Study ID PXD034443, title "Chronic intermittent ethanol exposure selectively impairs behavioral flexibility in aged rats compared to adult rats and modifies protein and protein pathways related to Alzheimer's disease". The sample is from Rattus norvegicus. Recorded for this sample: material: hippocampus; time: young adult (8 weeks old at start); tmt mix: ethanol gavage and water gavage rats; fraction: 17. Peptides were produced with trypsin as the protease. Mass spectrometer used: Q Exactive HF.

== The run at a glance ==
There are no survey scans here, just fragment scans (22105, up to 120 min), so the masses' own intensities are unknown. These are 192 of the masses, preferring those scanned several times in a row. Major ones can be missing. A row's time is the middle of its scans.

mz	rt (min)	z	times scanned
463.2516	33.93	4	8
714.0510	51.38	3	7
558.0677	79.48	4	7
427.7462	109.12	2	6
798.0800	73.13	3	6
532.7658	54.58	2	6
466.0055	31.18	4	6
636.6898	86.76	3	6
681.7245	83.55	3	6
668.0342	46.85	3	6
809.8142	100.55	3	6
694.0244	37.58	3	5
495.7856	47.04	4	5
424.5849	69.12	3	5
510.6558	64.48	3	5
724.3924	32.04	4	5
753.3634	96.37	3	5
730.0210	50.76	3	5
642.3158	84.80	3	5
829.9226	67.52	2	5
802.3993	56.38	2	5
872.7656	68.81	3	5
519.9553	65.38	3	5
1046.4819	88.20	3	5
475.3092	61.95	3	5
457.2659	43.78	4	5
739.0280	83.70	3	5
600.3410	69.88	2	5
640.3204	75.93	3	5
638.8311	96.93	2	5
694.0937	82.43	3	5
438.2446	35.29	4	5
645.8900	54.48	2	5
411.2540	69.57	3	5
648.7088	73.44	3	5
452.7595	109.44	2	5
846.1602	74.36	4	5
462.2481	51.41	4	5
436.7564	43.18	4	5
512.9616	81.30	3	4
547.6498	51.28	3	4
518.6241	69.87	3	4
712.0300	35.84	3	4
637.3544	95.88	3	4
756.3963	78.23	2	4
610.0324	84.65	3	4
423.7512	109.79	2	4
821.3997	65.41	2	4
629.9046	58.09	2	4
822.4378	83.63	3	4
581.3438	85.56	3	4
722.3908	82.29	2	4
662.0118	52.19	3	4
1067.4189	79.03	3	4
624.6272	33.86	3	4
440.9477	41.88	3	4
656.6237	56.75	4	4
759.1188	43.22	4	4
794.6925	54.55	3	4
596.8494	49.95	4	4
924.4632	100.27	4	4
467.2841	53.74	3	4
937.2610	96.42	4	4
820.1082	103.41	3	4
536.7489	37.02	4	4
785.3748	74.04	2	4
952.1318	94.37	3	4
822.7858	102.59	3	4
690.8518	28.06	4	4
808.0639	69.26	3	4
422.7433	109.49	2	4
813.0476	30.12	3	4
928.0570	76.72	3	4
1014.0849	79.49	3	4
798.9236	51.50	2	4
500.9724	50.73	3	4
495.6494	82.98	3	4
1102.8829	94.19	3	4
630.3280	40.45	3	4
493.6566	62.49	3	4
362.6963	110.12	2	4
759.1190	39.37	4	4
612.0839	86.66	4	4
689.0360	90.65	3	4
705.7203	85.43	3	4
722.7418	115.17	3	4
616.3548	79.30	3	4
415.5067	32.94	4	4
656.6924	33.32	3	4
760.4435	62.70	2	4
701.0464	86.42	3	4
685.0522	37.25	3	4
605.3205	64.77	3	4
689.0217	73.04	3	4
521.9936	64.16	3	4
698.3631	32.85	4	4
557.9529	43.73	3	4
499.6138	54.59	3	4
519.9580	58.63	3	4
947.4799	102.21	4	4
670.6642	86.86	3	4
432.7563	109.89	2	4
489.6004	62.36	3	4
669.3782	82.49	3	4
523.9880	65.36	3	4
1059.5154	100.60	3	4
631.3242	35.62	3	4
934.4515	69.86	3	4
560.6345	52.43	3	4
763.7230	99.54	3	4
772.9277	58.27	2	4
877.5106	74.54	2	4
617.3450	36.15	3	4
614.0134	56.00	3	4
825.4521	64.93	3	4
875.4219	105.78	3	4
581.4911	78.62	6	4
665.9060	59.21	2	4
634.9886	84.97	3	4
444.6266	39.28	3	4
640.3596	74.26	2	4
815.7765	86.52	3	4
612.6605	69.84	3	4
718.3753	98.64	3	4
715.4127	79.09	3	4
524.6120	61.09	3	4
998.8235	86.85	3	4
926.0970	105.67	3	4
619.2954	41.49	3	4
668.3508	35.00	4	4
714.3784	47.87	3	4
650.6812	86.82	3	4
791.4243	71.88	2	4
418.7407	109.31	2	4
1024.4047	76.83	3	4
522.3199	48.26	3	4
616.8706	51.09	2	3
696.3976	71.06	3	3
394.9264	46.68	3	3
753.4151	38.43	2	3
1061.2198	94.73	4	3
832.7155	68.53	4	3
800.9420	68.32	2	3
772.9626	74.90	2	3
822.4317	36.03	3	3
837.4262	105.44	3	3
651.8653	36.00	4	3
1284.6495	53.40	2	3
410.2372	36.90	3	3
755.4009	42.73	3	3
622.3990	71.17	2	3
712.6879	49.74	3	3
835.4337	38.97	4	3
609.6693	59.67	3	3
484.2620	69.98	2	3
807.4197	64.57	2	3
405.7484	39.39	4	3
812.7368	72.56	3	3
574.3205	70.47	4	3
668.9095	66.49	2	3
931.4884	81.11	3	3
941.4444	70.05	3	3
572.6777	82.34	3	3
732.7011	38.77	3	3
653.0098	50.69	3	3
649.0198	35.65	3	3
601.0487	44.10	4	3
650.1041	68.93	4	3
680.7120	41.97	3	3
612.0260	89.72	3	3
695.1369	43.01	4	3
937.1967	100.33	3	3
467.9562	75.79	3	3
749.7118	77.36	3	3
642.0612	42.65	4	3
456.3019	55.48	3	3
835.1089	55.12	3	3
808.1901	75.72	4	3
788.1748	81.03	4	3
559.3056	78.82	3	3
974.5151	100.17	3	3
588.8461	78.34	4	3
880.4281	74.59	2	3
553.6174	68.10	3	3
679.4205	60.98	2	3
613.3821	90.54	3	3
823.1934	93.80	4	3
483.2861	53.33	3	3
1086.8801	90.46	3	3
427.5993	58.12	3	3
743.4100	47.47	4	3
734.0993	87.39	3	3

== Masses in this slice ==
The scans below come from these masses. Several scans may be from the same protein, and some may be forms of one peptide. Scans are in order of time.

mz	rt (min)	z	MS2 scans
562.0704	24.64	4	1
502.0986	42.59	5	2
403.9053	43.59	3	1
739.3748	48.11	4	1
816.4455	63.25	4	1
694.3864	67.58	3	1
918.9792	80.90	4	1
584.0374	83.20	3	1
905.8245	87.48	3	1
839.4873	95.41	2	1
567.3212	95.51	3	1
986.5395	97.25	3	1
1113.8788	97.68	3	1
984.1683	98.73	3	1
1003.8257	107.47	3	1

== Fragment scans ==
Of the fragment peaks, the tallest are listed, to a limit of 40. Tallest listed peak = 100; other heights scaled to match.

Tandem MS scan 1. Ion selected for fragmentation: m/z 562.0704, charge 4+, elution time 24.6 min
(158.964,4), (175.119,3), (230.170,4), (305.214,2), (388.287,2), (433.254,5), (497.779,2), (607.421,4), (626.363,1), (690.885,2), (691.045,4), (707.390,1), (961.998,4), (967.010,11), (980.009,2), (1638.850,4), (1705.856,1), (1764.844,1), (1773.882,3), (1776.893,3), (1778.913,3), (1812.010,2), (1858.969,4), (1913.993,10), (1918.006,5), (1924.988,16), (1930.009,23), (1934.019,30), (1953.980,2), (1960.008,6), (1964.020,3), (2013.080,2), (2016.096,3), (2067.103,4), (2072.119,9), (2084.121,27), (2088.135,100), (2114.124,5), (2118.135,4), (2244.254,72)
What each peak is: [(175.119, "y1 +R"), (607.421, "y2 +K(tmtpro)"), (433.254, "y4++ +EE"), (497.779, "y5++ +E"), (1812.010, "y9"), (626.363, "b5++"), (690.885, "b6++ +E"), (1638.850, "b8 +EE"), (305.214, "cleaved tag")]
Interpretation: (tmtpro)-EQQK(tmtpro)EEEEK(tmtpro)R (probable)
Protein: Motile sperm domain-containing protein 1 (Mospd1, Q5RJS6)

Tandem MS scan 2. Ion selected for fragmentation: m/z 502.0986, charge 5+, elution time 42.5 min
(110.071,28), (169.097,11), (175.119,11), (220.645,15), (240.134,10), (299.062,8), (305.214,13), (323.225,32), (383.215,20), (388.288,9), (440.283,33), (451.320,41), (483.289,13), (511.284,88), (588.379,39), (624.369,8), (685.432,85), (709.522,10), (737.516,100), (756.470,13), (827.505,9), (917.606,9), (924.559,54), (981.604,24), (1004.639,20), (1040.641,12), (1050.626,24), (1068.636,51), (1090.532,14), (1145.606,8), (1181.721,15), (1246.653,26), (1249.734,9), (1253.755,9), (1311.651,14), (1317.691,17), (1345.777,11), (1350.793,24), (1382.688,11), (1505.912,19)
What each peak is: [(451.320, "y1 +K(tmtpro)"), (588.379, "y2 +H"), (685.432, "y3 +P"), (756.470, "y4 +A"), (827.505, "y5 +A"), (924.559, "y6 +P"), (737.516, "b1 +(tmtpro)-K(tmtpro)"), (981.604, "b3 +PM(ox)"), (1068.636, "b4 +S"), (1181.721, "b5 +L"), (917.606, "b3-CH4SO"), (1004.639, "b4-CH4SO"), (1050.626, "b4-H2O"), (709.522, "a1"), (1040.641, "a4"), (169.097, "int. PA"), (240.134, "int. PAA"), (110.071, "imm. H"), (305.214, "cleaved tag")]
Interpretation: (tmtpro)-K(tmtpro)PM(ox)SLASGSVPAAPHK(tmtpro) (confident)
Protein: Microtubule-associated protein 4 (Map4, Q5M7W5)

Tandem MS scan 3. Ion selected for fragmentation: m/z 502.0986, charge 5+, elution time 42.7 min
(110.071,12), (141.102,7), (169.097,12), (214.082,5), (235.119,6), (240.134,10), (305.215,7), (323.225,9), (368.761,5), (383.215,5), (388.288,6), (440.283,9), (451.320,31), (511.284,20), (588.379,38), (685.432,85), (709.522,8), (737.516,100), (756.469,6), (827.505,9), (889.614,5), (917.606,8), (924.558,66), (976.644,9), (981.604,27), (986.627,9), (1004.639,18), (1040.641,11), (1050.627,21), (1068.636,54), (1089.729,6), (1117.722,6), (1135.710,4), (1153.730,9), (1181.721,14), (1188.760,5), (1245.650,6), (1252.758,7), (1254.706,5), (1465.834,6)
Same precursor as scan 2 and at about the same time. The peaks in common include scan 2's b4, b5, y1, y2, y3, y4, y5 and y6.
What each peak is: [(451.320, "y1 +K(tmtpro)"), (588.379, "y2 +H"), (685.432, "y3 +P"), (756.469, "y4 +A"), (827.505, "y5 +A"), (924.558, "y6 +P"), (1254.706, "y10"), (737.516, "b1 +(tmtpro)-K(tmtpro)"), (981.604, "b3 +PM(ox)"), (1068.636, "b4 +S"), (1181.721, "b5 +L"), (1252.758, "b6 +A"), (917.606, "b3-CH4SO"), (1004.639, "b4-CH4SO"), (1050.627, "b4-H2O"), (1117.722, "b5-CH4SO"), (1188.760, "b6-CH4SO"), (1465.834, "b9-H2O"), (709.522, "a1"), (1040.641, "a4"), (1153.730, "a5"), (141.102, "int. PA-CO"), (169.097, "int. PA"), (235.119, "int. PH"), (240.134, "int. PAA"), (110.071, "imm. H"), (305.215, "cleaved tag")]
Interpretation: (tmtpro)-K(tmtpro)PM(ox)SLASGSVPAAPHK(tmtpro) (confident)
Protein: Microtubule-associated protein 4 (Map4, Q5M7W5)

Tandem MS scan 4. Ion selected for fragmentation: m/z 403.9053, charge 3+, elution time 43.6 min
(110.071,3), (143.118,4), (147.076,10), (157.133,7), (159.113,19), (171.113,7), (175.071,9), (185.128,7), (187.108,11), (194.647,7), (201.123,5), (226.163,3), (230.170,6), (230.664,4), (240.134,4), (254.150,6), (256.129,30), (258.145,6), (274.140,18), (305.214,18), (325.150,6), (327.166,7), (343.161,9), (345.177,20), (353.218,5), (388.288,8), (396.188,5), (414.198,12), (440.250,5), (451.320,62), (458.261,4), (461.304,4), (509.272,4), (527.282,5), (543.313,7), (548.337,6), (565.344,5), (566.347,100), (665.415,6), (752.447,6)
What each peak is: [(451.320, "y1 +K(tmtpro)"), (226.163, "y1++"), (566.347, "y2 +D"), (665.415, "y3 +V"), (752.447, "y4 +S"), (175.071, "b2 +SS"), (274.140, "b3 +V"), (345.177, "b4 +A"), (458.261, "b5 +L"), (548.337, "y2-H2O"), (256.129, "b3-H2O"), (327.166, "b4-H2O"), (440.250, "b5-H2O"), (527.282, "b6-H2O"), (147.076, "a2"), (143.118, "int. VA-CO"), (157.133, "int. AL-CO"), (159.113, "int. SV-CO"), (171.113, "int. VA"), (185.128, "int. AL"), (187.108, "int. SV"), (201.123, "int. LS"), (240.134, "int. SVA-H2O"), (258.145, "int. SVA"), (305.214, "cleaved tag")]
Interpretation: SSVALSVDK(tmtpro) (confident)
Protein: Microtubule-associated protein 4 (Map4, Q5M7W5)

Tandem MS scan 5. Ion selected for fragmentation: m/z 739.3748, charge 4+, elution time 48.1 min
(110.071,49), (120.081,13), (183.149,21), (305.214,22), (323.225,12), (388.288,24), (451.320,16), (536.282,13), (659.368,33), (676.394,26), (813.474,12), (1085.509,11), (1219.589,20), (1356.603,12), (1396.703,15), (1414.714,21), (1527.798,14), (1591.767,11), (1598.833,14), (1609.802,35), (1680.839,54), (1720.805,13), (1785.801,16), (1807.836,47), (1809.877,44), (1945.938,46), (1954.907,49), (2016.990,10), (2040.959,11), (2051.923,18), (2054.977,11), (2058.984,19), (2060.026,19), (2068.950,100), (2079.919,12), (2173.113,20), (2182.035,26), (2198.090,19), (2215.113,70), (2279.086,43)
What each peak is: [(1219.589, "y10"), (1591.767, "y13 +DTR"), (1720.805, "y14 +E"), (1807.836, "y15 +S"), (1954.907, "y16 +F"), (2068.950, "y17 +N"), (2182.035, "y18 +I"), (2279.086, "y19 +P"), (676.394, "b3 +QDK(tmtpro)"), (2051.923, "y17-NH3"), (659.368, "b3-NH3"), (120.081, "imm. F"), (305.214, "cleaved tag")]
Interpretation: QDK(tmtpro)PINFSEDTRPSPC(cam)YQLAQR (likely)
Protein: Large ribosomal subunit protein mL38 (Mrpl38, Q5PQN9), if the peptide is right

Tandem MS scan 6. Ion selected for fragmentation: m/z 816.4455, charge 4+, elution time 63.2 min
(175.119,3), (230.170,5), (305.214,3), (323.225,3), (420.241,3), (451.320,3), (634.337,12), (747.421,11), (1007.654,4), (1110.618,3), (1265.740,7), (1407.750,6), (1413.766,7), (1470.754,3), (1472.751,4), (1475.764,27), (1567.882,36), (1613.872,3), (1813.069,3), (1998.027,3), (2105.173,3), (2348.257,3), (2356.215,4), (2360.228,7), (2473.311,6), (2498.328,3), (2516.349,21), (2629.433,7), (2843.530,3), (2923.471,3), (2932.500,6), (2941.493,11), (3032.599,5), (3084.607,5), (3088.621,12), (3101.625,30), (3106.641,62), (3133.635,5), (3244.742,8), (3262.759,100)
What each peak is: [(175.119, "y1 +R"), (1007.654, "y6"), (1265.740, "y8 +EE"), (1813.069, "y10 +K(tmtpro)D"), (2105.173, "y12 +YE"), (2348.257, "y14 +EN"), (2516.349, "y16 +PA"), (2629.433, "y17 +L"), (2843.530, "y19 +VD"), (420.241, "b1 +(tmtpro)-D"), (634.337, "b3 +VD"), (747.421, "b4 +L"), (1998.027, "b12"), (2498.328, "y16-H2O"), (1413.766, "y19-NH3++"), (3262.759, "precursor"), (305.214, "cleaved tag")]
Interpretation: (tmtpro)-DVDLPAENYEK(tmtpro)DEESLSLK(tmtpro)R (probable)
Protein: Multiple PDZ domain protein (Mpdz, O55164)

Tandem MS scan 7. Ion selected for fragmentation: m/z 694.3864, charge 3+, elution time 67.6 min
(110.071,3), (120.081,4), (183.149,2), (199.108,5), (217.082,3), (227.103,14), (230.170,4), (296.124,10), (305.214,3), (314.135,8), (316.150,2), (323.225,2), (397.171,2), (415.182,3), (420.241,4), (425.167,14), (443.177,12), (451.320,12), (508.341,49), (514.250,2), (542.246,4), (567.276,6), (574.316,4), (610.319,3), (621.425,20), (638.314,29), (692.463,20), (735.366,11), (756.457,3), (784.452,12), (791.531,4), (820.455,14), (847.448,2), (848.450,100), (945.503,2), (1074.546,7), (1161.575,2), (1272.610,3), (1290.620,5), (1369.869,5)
What each peak is: [(451.320, "y1 +K(tmtpro)"), (508.341, "y2 +G"), (621.425, "y3 +L"), (692.463, "y4 +A"), (791.531, "y5 +V"), (420.241, "b1 +(tmtpro)-D"), (567.276, "b2 +M(ox)"), (638.314, "b3 +A"), (735.366, "b4 +P"), (848.450, "b5 +L"), (945.503, "b6 +P"), (1074.546, "b7 +E"), (1161.575, "b8 +S"), (1290.620, "b9 +E"), (574.316, "b3-CH4SO"), (784.452, "b5-CH4SO"), (1272.610, "b9-H2O"), (610.319, "a3"), (820.455, "a5"), (199.108, "int. PE-CO"), (217.082, "int. ES"), (227.103, "int. PE"), (296.124, "int. PES-H2O"), (314.135, "int. PES"), (316.150, "int. SEV"), (443.177, "int. PESE"), (542.246, "int. PESEV"), (305.214, "cleaved tag")]
Interpretation: (tmtpro)-DM(ox)APLPESEVALGK(tmtpro) (confident)
Protein: Microtubule-associated protein 4 (Map4, Q5M7W5)

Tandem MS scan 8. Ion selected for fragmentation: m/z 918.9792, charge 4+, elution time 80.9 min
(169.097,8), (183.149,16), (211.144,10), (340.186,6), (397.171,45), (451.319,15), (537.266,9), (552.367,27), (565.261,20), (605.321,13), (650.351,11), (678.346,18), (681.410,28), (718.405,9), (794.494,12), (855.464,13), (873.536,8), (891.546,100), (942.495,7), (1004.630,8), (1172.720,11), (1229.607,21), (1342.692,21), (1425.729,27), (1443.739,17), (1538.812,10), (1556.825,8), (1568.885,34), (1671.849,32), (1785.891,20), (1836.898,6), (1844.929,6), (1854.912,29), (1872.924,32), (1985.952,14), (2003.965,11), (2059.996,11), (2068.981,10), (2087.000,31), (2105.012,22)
What each peak is: [(451.319, "y1 +K(tmtpro)"), (552.367, "y2 +T"), (681.410, "y3 +E"), (794.494, "y4 +L"), (891.546, "y5 +P"), (1004.630, "y6 +L"), (1172.720, "y8 +PA"), (1568.885, "y12"), (605.321, "b3 +(tmtpro)-NAD"), (718.405, "b4 +L"), (855.464, "b5 +H"), (942.495, "b6 +S"), (1229.607, "b9 +GTE"), (1342.692, "b10 +L"), (1443.739, "b11 +T"), (1556.825, "b12 +L"), (1671.849, "b13 +D"), (1785.891, "b14 +N"), (1872.924, "b15 +S"), (2003.965, "b16 +M"), (2105.012, "b17 +T"), (873.536, "y5-H2O"), (1425.729, "b11-H2O"), (1538.812, "b12-H2O"), (1854.912, "b15-H2O"), (1985.952, "b16-H2O"), (2087.000, "b17-H2O"), (1844.929, "a15"), (169.097, "int. PA"), (183.149, "int. LP-CO"), (211.144, "int. LP"), (340.186, "int. PLE"), (397.171, "int. PPSD"), (565.261, "int. PPSDPA")]
Interpretation: (tmtpro)-NADLHSGTELTLDNSMTPPSDPALPLETK(tmtpro) (confident)
Protein: Microtubule-associated protein 4 (Map4, Q5M7W5)

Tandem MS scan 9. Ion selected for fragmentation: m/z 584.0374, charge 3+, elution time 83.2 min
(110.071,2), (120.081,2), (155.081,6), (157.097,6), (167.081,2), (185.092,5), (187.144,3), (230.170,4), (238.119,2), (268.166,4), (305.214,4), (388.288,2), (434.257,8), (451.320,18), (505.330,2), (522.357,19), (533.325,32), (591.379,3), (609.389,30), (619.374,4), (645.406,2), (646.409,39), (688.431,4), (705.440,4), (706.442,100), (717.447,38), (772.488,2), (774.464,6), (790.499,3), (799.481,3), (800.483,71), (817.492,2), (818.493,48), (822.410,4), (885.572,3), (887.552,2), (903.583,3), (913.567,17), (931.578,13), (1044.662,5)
What each peak is: [(451.320, "y1 +K(tmtpro)"), (522.357, "y2 +A"), (609.389, "y3 +S"), (706.442, "y4 +P"), (434.257, "b1 +(tmtpro)-E"), (533.325, "b2 +V"), (646.409, "b3 +I"), (717.447, "b4 +A"), (818.493, "b5 +T"), (931.578, "b6 +L"), (1044.662, "b7 +L"), (591.379, "y3-H2O"), (688.431, "y4-H2O"), (800.483, "b5-H2O"), (913.567, "b6-H2O"), (505.330, "a2"), (790.499, "a5"), (903.583, "a6"), (157.097, "int. PS-CO"), (167.081, "int. PS-H2O"), (185.092, "int. PS"), (305.214, "cleaved tag")]
Interpretation: (tmtpro)-EVIATLLPSAK(tmtpro) (confident)
Protein: Motile sperm domain-containing protein 1 (Mospd1, Q5RJS6)

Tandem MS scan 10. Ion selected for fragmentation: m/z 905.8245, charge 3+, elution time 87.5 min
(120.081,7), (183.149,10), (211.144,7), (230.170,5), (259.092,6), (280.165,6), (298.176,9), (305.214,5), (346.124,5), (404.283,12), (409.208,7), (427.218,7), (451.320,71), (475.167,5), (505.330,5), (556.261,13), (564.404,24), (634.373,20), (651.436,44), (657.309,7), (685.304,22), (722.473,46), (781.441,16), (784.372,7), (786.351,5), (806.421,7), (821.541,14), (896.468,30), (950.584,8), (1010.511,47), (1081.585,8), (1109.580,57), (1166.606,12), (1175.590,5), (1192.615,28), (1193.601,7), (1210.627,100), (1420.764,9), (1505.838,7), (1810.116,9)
What each peak is: [(451.320, "y1 +K(tmtpro)"), (564.404, "y2 +I"), (651.436, "y3 +S"), (722.473, "y4 +A"), (821.541, "y5 +V"), (950.584, "y6 +E"), (1505.838, "y11"), (404.283, "b1 +(tmtpro)-V"), (505.330, "b2 +T"), (634.373, "b3 +E"), (781.441, "b4 +F"), (896.468, "b5 +N(deam)"), (1010.511, "b6 +N"), (1109.580, "b7 +V"), (1210.627, "b8 +T"), (1420.764, "b10 +PL"), (1192.615, "b8-H2O"), (1193.601, "b8-NH3"), (1081.585, "a7"), (183.149, "int. PL-CO"), (211.144, "int. PL"), (259.092, "int. EE"), (280.165, "int. VTP-H2O"), (298.176, "int. VTP"), (346.124, "int. SEE"), (427.218, "int. PLSE"), (475.167, "int. SEEE"), (556.261, "int. PLSEE"), (685.304, "int. PLSEEE"), (120.081, "imm. F"), (305.214, "cleaved tag")]
Interpretation: (tmtpro)-VTEFN(deam)NVTPLSEEEVASIK(tmtpro) (confident)
Protein: Microtubule-associated protein 4 (Map4, Q5M7W5)

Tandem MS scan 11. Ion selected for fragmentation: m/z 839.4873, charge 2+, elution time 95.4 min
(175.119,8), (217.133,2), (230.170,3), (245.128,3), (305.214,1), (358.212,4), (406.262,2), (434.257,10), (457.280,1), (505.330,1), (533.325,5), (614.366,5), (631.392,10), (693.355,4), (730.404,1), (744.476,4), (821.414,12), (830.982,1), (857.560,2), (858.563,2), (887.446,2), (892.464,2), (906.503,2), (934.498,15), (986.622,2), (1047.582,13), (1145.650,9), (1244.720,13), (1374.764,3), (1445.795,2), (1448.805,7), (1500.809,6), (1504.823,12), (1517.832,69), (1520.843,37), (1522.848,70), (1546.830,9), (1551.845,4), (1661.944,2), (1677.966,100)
What each peak is: [(175.119, "y1 +R"), (631.392, "y5"), (744.476, "y6 +L"), (857.560, "y7 +L"), (1145.650, "y9 +C(cam)Q"), (1244.720, "y10 +V"), (434.257, "b1 +(tmtpro)-E"), (533.325, "b2 +V"), (693.355, "b3 +C(cam)"), (821.414, "b4 +Q"), (934.498, "b5 +L"), (1047.582, "b6 +L"), (614.366, "y5-NH3"), (406.262, "a1"), (505.330, "a2"), (906.503, "a5"), (1677.966, "precursor"), (358.212, "int. LPF"), (457.280, "int. PFLV"), (305.214, "cleaved tag"), (858.563, "y7 13C")]
Interpretation: (tmtpro)-EVC(cam)QLLPFLVR (confident)
Protein: Neurochondrin (Ncdn, O35095)

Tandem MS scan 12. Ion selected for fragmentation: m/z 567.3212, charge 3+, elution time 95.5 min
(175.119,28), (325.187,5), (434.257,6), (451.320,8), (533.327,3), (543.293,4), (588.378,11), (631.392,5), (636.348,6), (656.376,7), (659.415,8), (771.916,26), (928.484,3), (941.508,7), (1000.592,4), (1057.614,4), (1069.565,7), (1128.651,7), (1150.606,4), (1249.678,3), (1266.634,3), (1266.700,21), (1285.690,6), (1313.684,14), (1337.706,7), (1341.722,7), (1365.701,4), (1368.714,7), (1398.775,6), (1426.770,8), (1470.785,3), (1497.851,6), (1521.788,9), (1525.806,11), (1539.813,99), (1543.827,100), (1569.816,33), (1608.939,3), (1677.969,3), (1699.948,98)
What each peak is: none made
Interpretation: no peptide assigned

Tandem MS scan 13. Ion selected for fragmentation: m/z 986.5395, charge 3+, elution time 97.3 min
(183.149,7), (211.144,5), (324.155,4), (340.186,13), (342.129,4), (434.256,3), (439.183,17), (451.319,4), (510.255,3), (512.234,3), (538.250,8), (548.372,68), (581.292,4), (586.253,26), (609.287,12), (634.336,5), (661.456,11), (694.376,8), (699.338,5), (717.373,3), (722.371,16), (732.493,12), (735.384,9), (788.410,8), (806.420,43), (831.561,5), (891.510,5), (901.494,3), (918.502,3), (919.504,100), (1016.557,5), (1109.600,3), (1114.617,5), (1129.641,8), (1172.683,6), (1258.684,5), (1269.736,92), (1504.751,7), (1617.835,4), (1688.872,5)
What each peak is: [(451.319, "y1 +K(tmtpro)"), (548.372, "y2 +P"), (661.456, "y3 +L"), (732.493, "y4 +A"), (831.561, "y5 +V"), (1172.683, "y8 +PED"), (1269.736, "y9 +P"), (434.256, "b1 +(tmtpro)-E"), (634.336, "b3 +AE"), (735.384, "b4 +T"), (806.420, "b5 +A"), (919.504, "b6 +L"), (1016.557, "b7 +P"), (1129.641, "b8 +I"), (1258.684, "b9 +E"), (1504.751, "b11 +MD"), (1617.835, "b12 +L"), (1688.872, "b13 +A"), (717.373, "b4-H2O"), (788.410, "b5-H2O"), (901.494, "b6-H2O"), (891.510, "a6"), (183.149, "int. LP-CO"), (211.144, "int. LP"), (324.155, "int. PPE"), (340.186, "int. PIE"), (342.129, "int. PED"), (439.183, "int. PPED"), (512.234, "int. PEDVA"), (538.250, "int. PPEDV"), (586.253, "int. PIEMD"), (609.287, "int. PPEDVA"), (699.338, "int. PIEMDL")]
Interpretation: (tmtpro)-EAETALPIEMDLAPPEDVALPK(tmtpro) (confident)
Protein: Microtubule-associated protein 4 (Map4, Q5M7W5)

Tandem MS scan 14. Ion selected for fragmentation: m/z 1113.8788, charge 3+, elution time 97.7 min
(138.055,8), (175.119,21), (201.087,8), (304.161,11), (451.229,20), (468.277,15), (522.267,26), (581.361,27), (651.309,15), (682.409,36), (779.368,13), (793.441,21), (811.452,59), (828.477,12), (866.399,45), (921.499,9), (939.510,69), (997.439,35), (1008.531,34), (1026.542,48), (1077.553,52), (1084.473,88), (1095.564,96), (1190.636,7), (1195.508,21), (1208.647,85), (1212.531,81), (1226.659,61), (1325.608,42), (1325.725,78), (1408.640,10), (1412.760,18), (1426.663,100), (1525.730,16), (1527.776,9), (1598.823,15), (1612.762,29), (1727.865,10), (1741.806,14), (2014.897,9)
What each peak is: [(175.119, "y1 +R"), (304.161, "y2 +E"), (451.229, "y3 +F"), (522.267, "y4 +A"), (651.309, "y5 +E"), (779.368, "y6 +Q"), (866.399, "y7 +S"), (997.439, "y8 +M"), (1084.473, "y9 +S"), (1212.531, "y10 +Q"), (1325.608, "y11 +L"), (1426.663, "y12 +T"), (1525.730, "y13 +V"), (1612.762, "y14 +S"), (1741.806, "y15 +E"), (2014.897, "y18 +SDA"), (468.277, "b1 +(tmtpro)-Y"), (581.361, "b2 +L"), (682.409, "b3 +T"), (811.452, "b4 +E"), (939.510, "b5 +Q"), (1026.542, "b6 +S"), (1226.659, "b8 +SL"), (1325.725, "b9 +V"), (1412.760, "b10 +S"), (1527.776, "b11 +D"), (1598.823, "b12 +A"), (1727.865, "b13 +E"), (1195.508, "y10-NH3"), (1408.640, "y12-H2O"), (793.441, "b4-H2O"), (921.499, "b5-H2O"), (1008.531, "b6-H2O"), (1095.564, "b7-H2O"), (1208.647, "b8-H2O"), (201.087, "int. AE")]
Interpretation: (tmtpro)-YLTEQSSLVSDAESVTLQSMSQEAFER (confident)
Protein: Multiple PDZ domain protein (Mpdz, O55164)

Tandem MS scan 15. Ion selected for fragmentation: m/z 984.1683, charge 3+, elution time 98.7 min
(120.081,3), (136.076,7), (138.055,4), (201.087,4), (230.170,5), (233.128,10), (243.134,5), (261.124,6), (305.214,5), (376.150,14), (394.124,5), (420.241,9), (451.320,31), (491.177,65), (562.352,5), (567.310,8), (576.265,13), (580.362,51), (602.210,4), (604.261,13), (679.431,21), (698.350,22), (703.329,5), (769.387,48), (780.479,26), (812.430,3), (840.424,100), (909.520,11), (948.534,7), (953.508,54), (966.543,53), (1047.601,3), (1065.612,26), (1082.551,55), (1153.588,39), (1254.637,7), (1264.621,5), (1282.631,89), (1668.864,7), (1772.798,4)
What each peak is: [(451.320, "y1 +K(tmtpro)"), (580.362, "y2 +E"), (679.431, "y3 +V"), (780.479, "y4 +T"), (909.520, "y5 +E"), (966.543, "y6 +G"), (1065.612, "y7 +V"), (1668.864, "y12"), (420.241, "b1 +(tmtpro)-D"), (567.310, "b2 +F"), (698.350, "b3 +M"), (769.387, "b4 +A"), (840.424, "b5 +A"), (953.508, "b6 +L"), (1082.551, "b7 +E"), (1153.588, "b8 +A"), (1282.631, "b9 +E"), (1772.798, "b13"), (562.352, "y2-H2O"), (948.534, "y6-H2O"), (1047.601, "y7-H2O"), (1264.621, "b9-H2O"), (812.430, "a5"), (1254.637, "a9"), (201.087, "int. EA"), (233.128, "int. PY-CO"), (243.134, "int. LE"), (261.124, "int. PY"), (376.150, "int. PYD"), (394.124, "int. YDD"), (491.177, "int. PYDD"), (604.261, "int. PYDDI"), (703.329, "int. PYDDIV"), (120.081, "imm. F"), (136.076, "imm. Y"), (305.214, "cleaved tag")]
Interpretation: (tmtpro)-DFMAALEAEPYDDIVGETVEK(tmtpro) (confident)
Protein: Microtubule-associated protein 4 (Map4, Q5M7W5)

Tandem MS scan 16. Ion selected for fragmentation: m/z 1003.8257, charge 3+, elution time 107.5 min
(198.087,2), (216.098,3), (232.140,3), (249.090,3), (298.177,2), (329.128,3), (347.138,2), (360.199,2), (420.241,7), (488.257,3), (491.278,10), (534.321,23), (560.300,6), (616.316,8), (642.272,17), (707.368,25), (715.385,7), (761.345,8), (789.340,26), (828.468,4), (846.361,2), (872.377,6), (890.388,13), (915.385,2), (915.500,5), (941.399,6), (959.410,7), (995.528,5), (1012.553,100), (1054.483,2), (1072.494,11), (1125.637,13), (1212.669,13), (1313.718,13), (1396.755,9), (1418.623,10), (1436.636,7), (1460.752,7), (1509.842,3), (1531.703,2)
What each peak is: [(232.140, "y2 +GR"), (360.199, "y3 +Q"), (488.257, "y4 +Q"), (616.316, "y5 +Q"), (715.385, "y6 +V"), (828.468, "y7 +L"), (915.500, "y8 +S"), (1012.553, "y9 +P"), (1125.637, "y10 +L"), (1212.669, "y11 +S"), (1313.718, "y12 +T"), (1460.752, "y13 +M(ox)"), (420.241, "b1 +(tmtpro)-D"), (491.278, "b2 +A"), (642.272, "b3 +C(triox)"), (789.340, "b4 +F"), (890.388, "b5 +T"), (1436.636, "b10"), (995.528, "y9-NH3"), (1396.755, "y13-CH4SO"), (1509.842, "y14-CH4SO"), (872.377, "b5-H2O"), (959.410, "b6-H2O"), (1072.494, "b7-H2O"), (1418.623, "b10-H2O"), (1531.703, "b11-H2O"), (761.345, "a4"), (198.087, "int. NT-H2O"), (216.098, "int. NT"), (249.090, "int. M(ox)T"), (298.177, "int. SLP"), (329.128, "int. MNT-H2O"), (347.138, "int. MNT")]
Interpretation: (tmtpro)-DAC(triox)FTSLMNTLM(ox)TSLPSLVQQQGR (probable)
Protein: Neurochondrin (Ncdn, O35095)

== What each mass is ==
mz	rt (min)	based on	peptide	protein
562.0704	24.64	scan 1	(tmtpro)-EQQK(tmtpro)EEEEK(tmtpro)R	Mospd1
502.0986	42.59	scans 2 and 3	(tmtpro)-K(tmtpro)PM(ox)SLASGSVPAAPHK(tmtpro)	Map4
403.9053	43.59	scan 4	SSVALSVDK(tmtpro)	Map4
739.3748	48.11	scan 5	QDK(tmtpro)PINFSEDTRPSPC(cam)YQLAQR (uncertain)	Mrpl38, if the peptide is right
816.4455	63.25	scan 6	(tmtpro)-DVDLPAENYEK(tmtpro)DEESLSLK(tmtpro)R	Mpdz
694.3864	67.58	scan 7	(tmtpro)-DM(ox)APLPESEVALGK(tmtpro)	Map4
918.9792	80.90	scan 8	(tmtpro)-NADLHSGTELTLDNSMTPPSDPALPLETK(tmtpro)	Map4
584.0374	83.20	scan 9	(tmtpro)-EVIATLLPSAK(tmtpro)	Mospd1
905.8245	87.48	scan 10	(tmtpro)-VTEFN(deam)NVTPLSEEEVASIK(tmtpro)	Map4
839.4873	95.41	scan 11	(tmtpro)-EVC(cam)QLLPFLVR	Ncdn
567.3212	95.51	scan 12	unassigned	-
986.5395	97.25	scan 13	(tmtpro)-EAETALPIEMDLAPPEDVALPK(tmtpro)	Map4
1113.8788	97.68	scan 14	(tmtpro)-YLTEQSSLVSDAESVTLQSMSQEAFER	Mpdz
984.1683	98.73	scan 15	(tmtpro)-DFMAALEAEPYDDIVGETVEK(tmtpro)	Map4
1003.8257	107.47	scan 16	(tmtpro)-DAC(triox)FTSLMNTLM(ox)TSLPSLVQQQGR	Ncdn

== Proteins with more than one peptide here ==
- Scans 1 and 9: 2 peptides of Motile sperm domain-containing protein 1 (Mospd1, Q5RJS6). These scans cover residues 112-132 of its 213 residues.
- Scans 2, 3, 4, 7, 8, 10, 13 and 15: 7 peptides of Microtubule-associated protein 4 (Map4, Q5M7W5). These scans cover residues 24-44, 354-375, 476-489, 499-517, 530-558, 711-726 and 872-880 of its 1057 residues.
- Scans 6 and 14: 2 peptides of Multiple PDZ domain protein (Mpdz, O55164). These scans cover residues 479-498 and 968-994 of its 2054 residues.
- Scans 11 and 16: 2 peptides of Neurochondrin (Ncdn, O35095). These scans cover residues 413-423 and 539-562 of its 729 residues.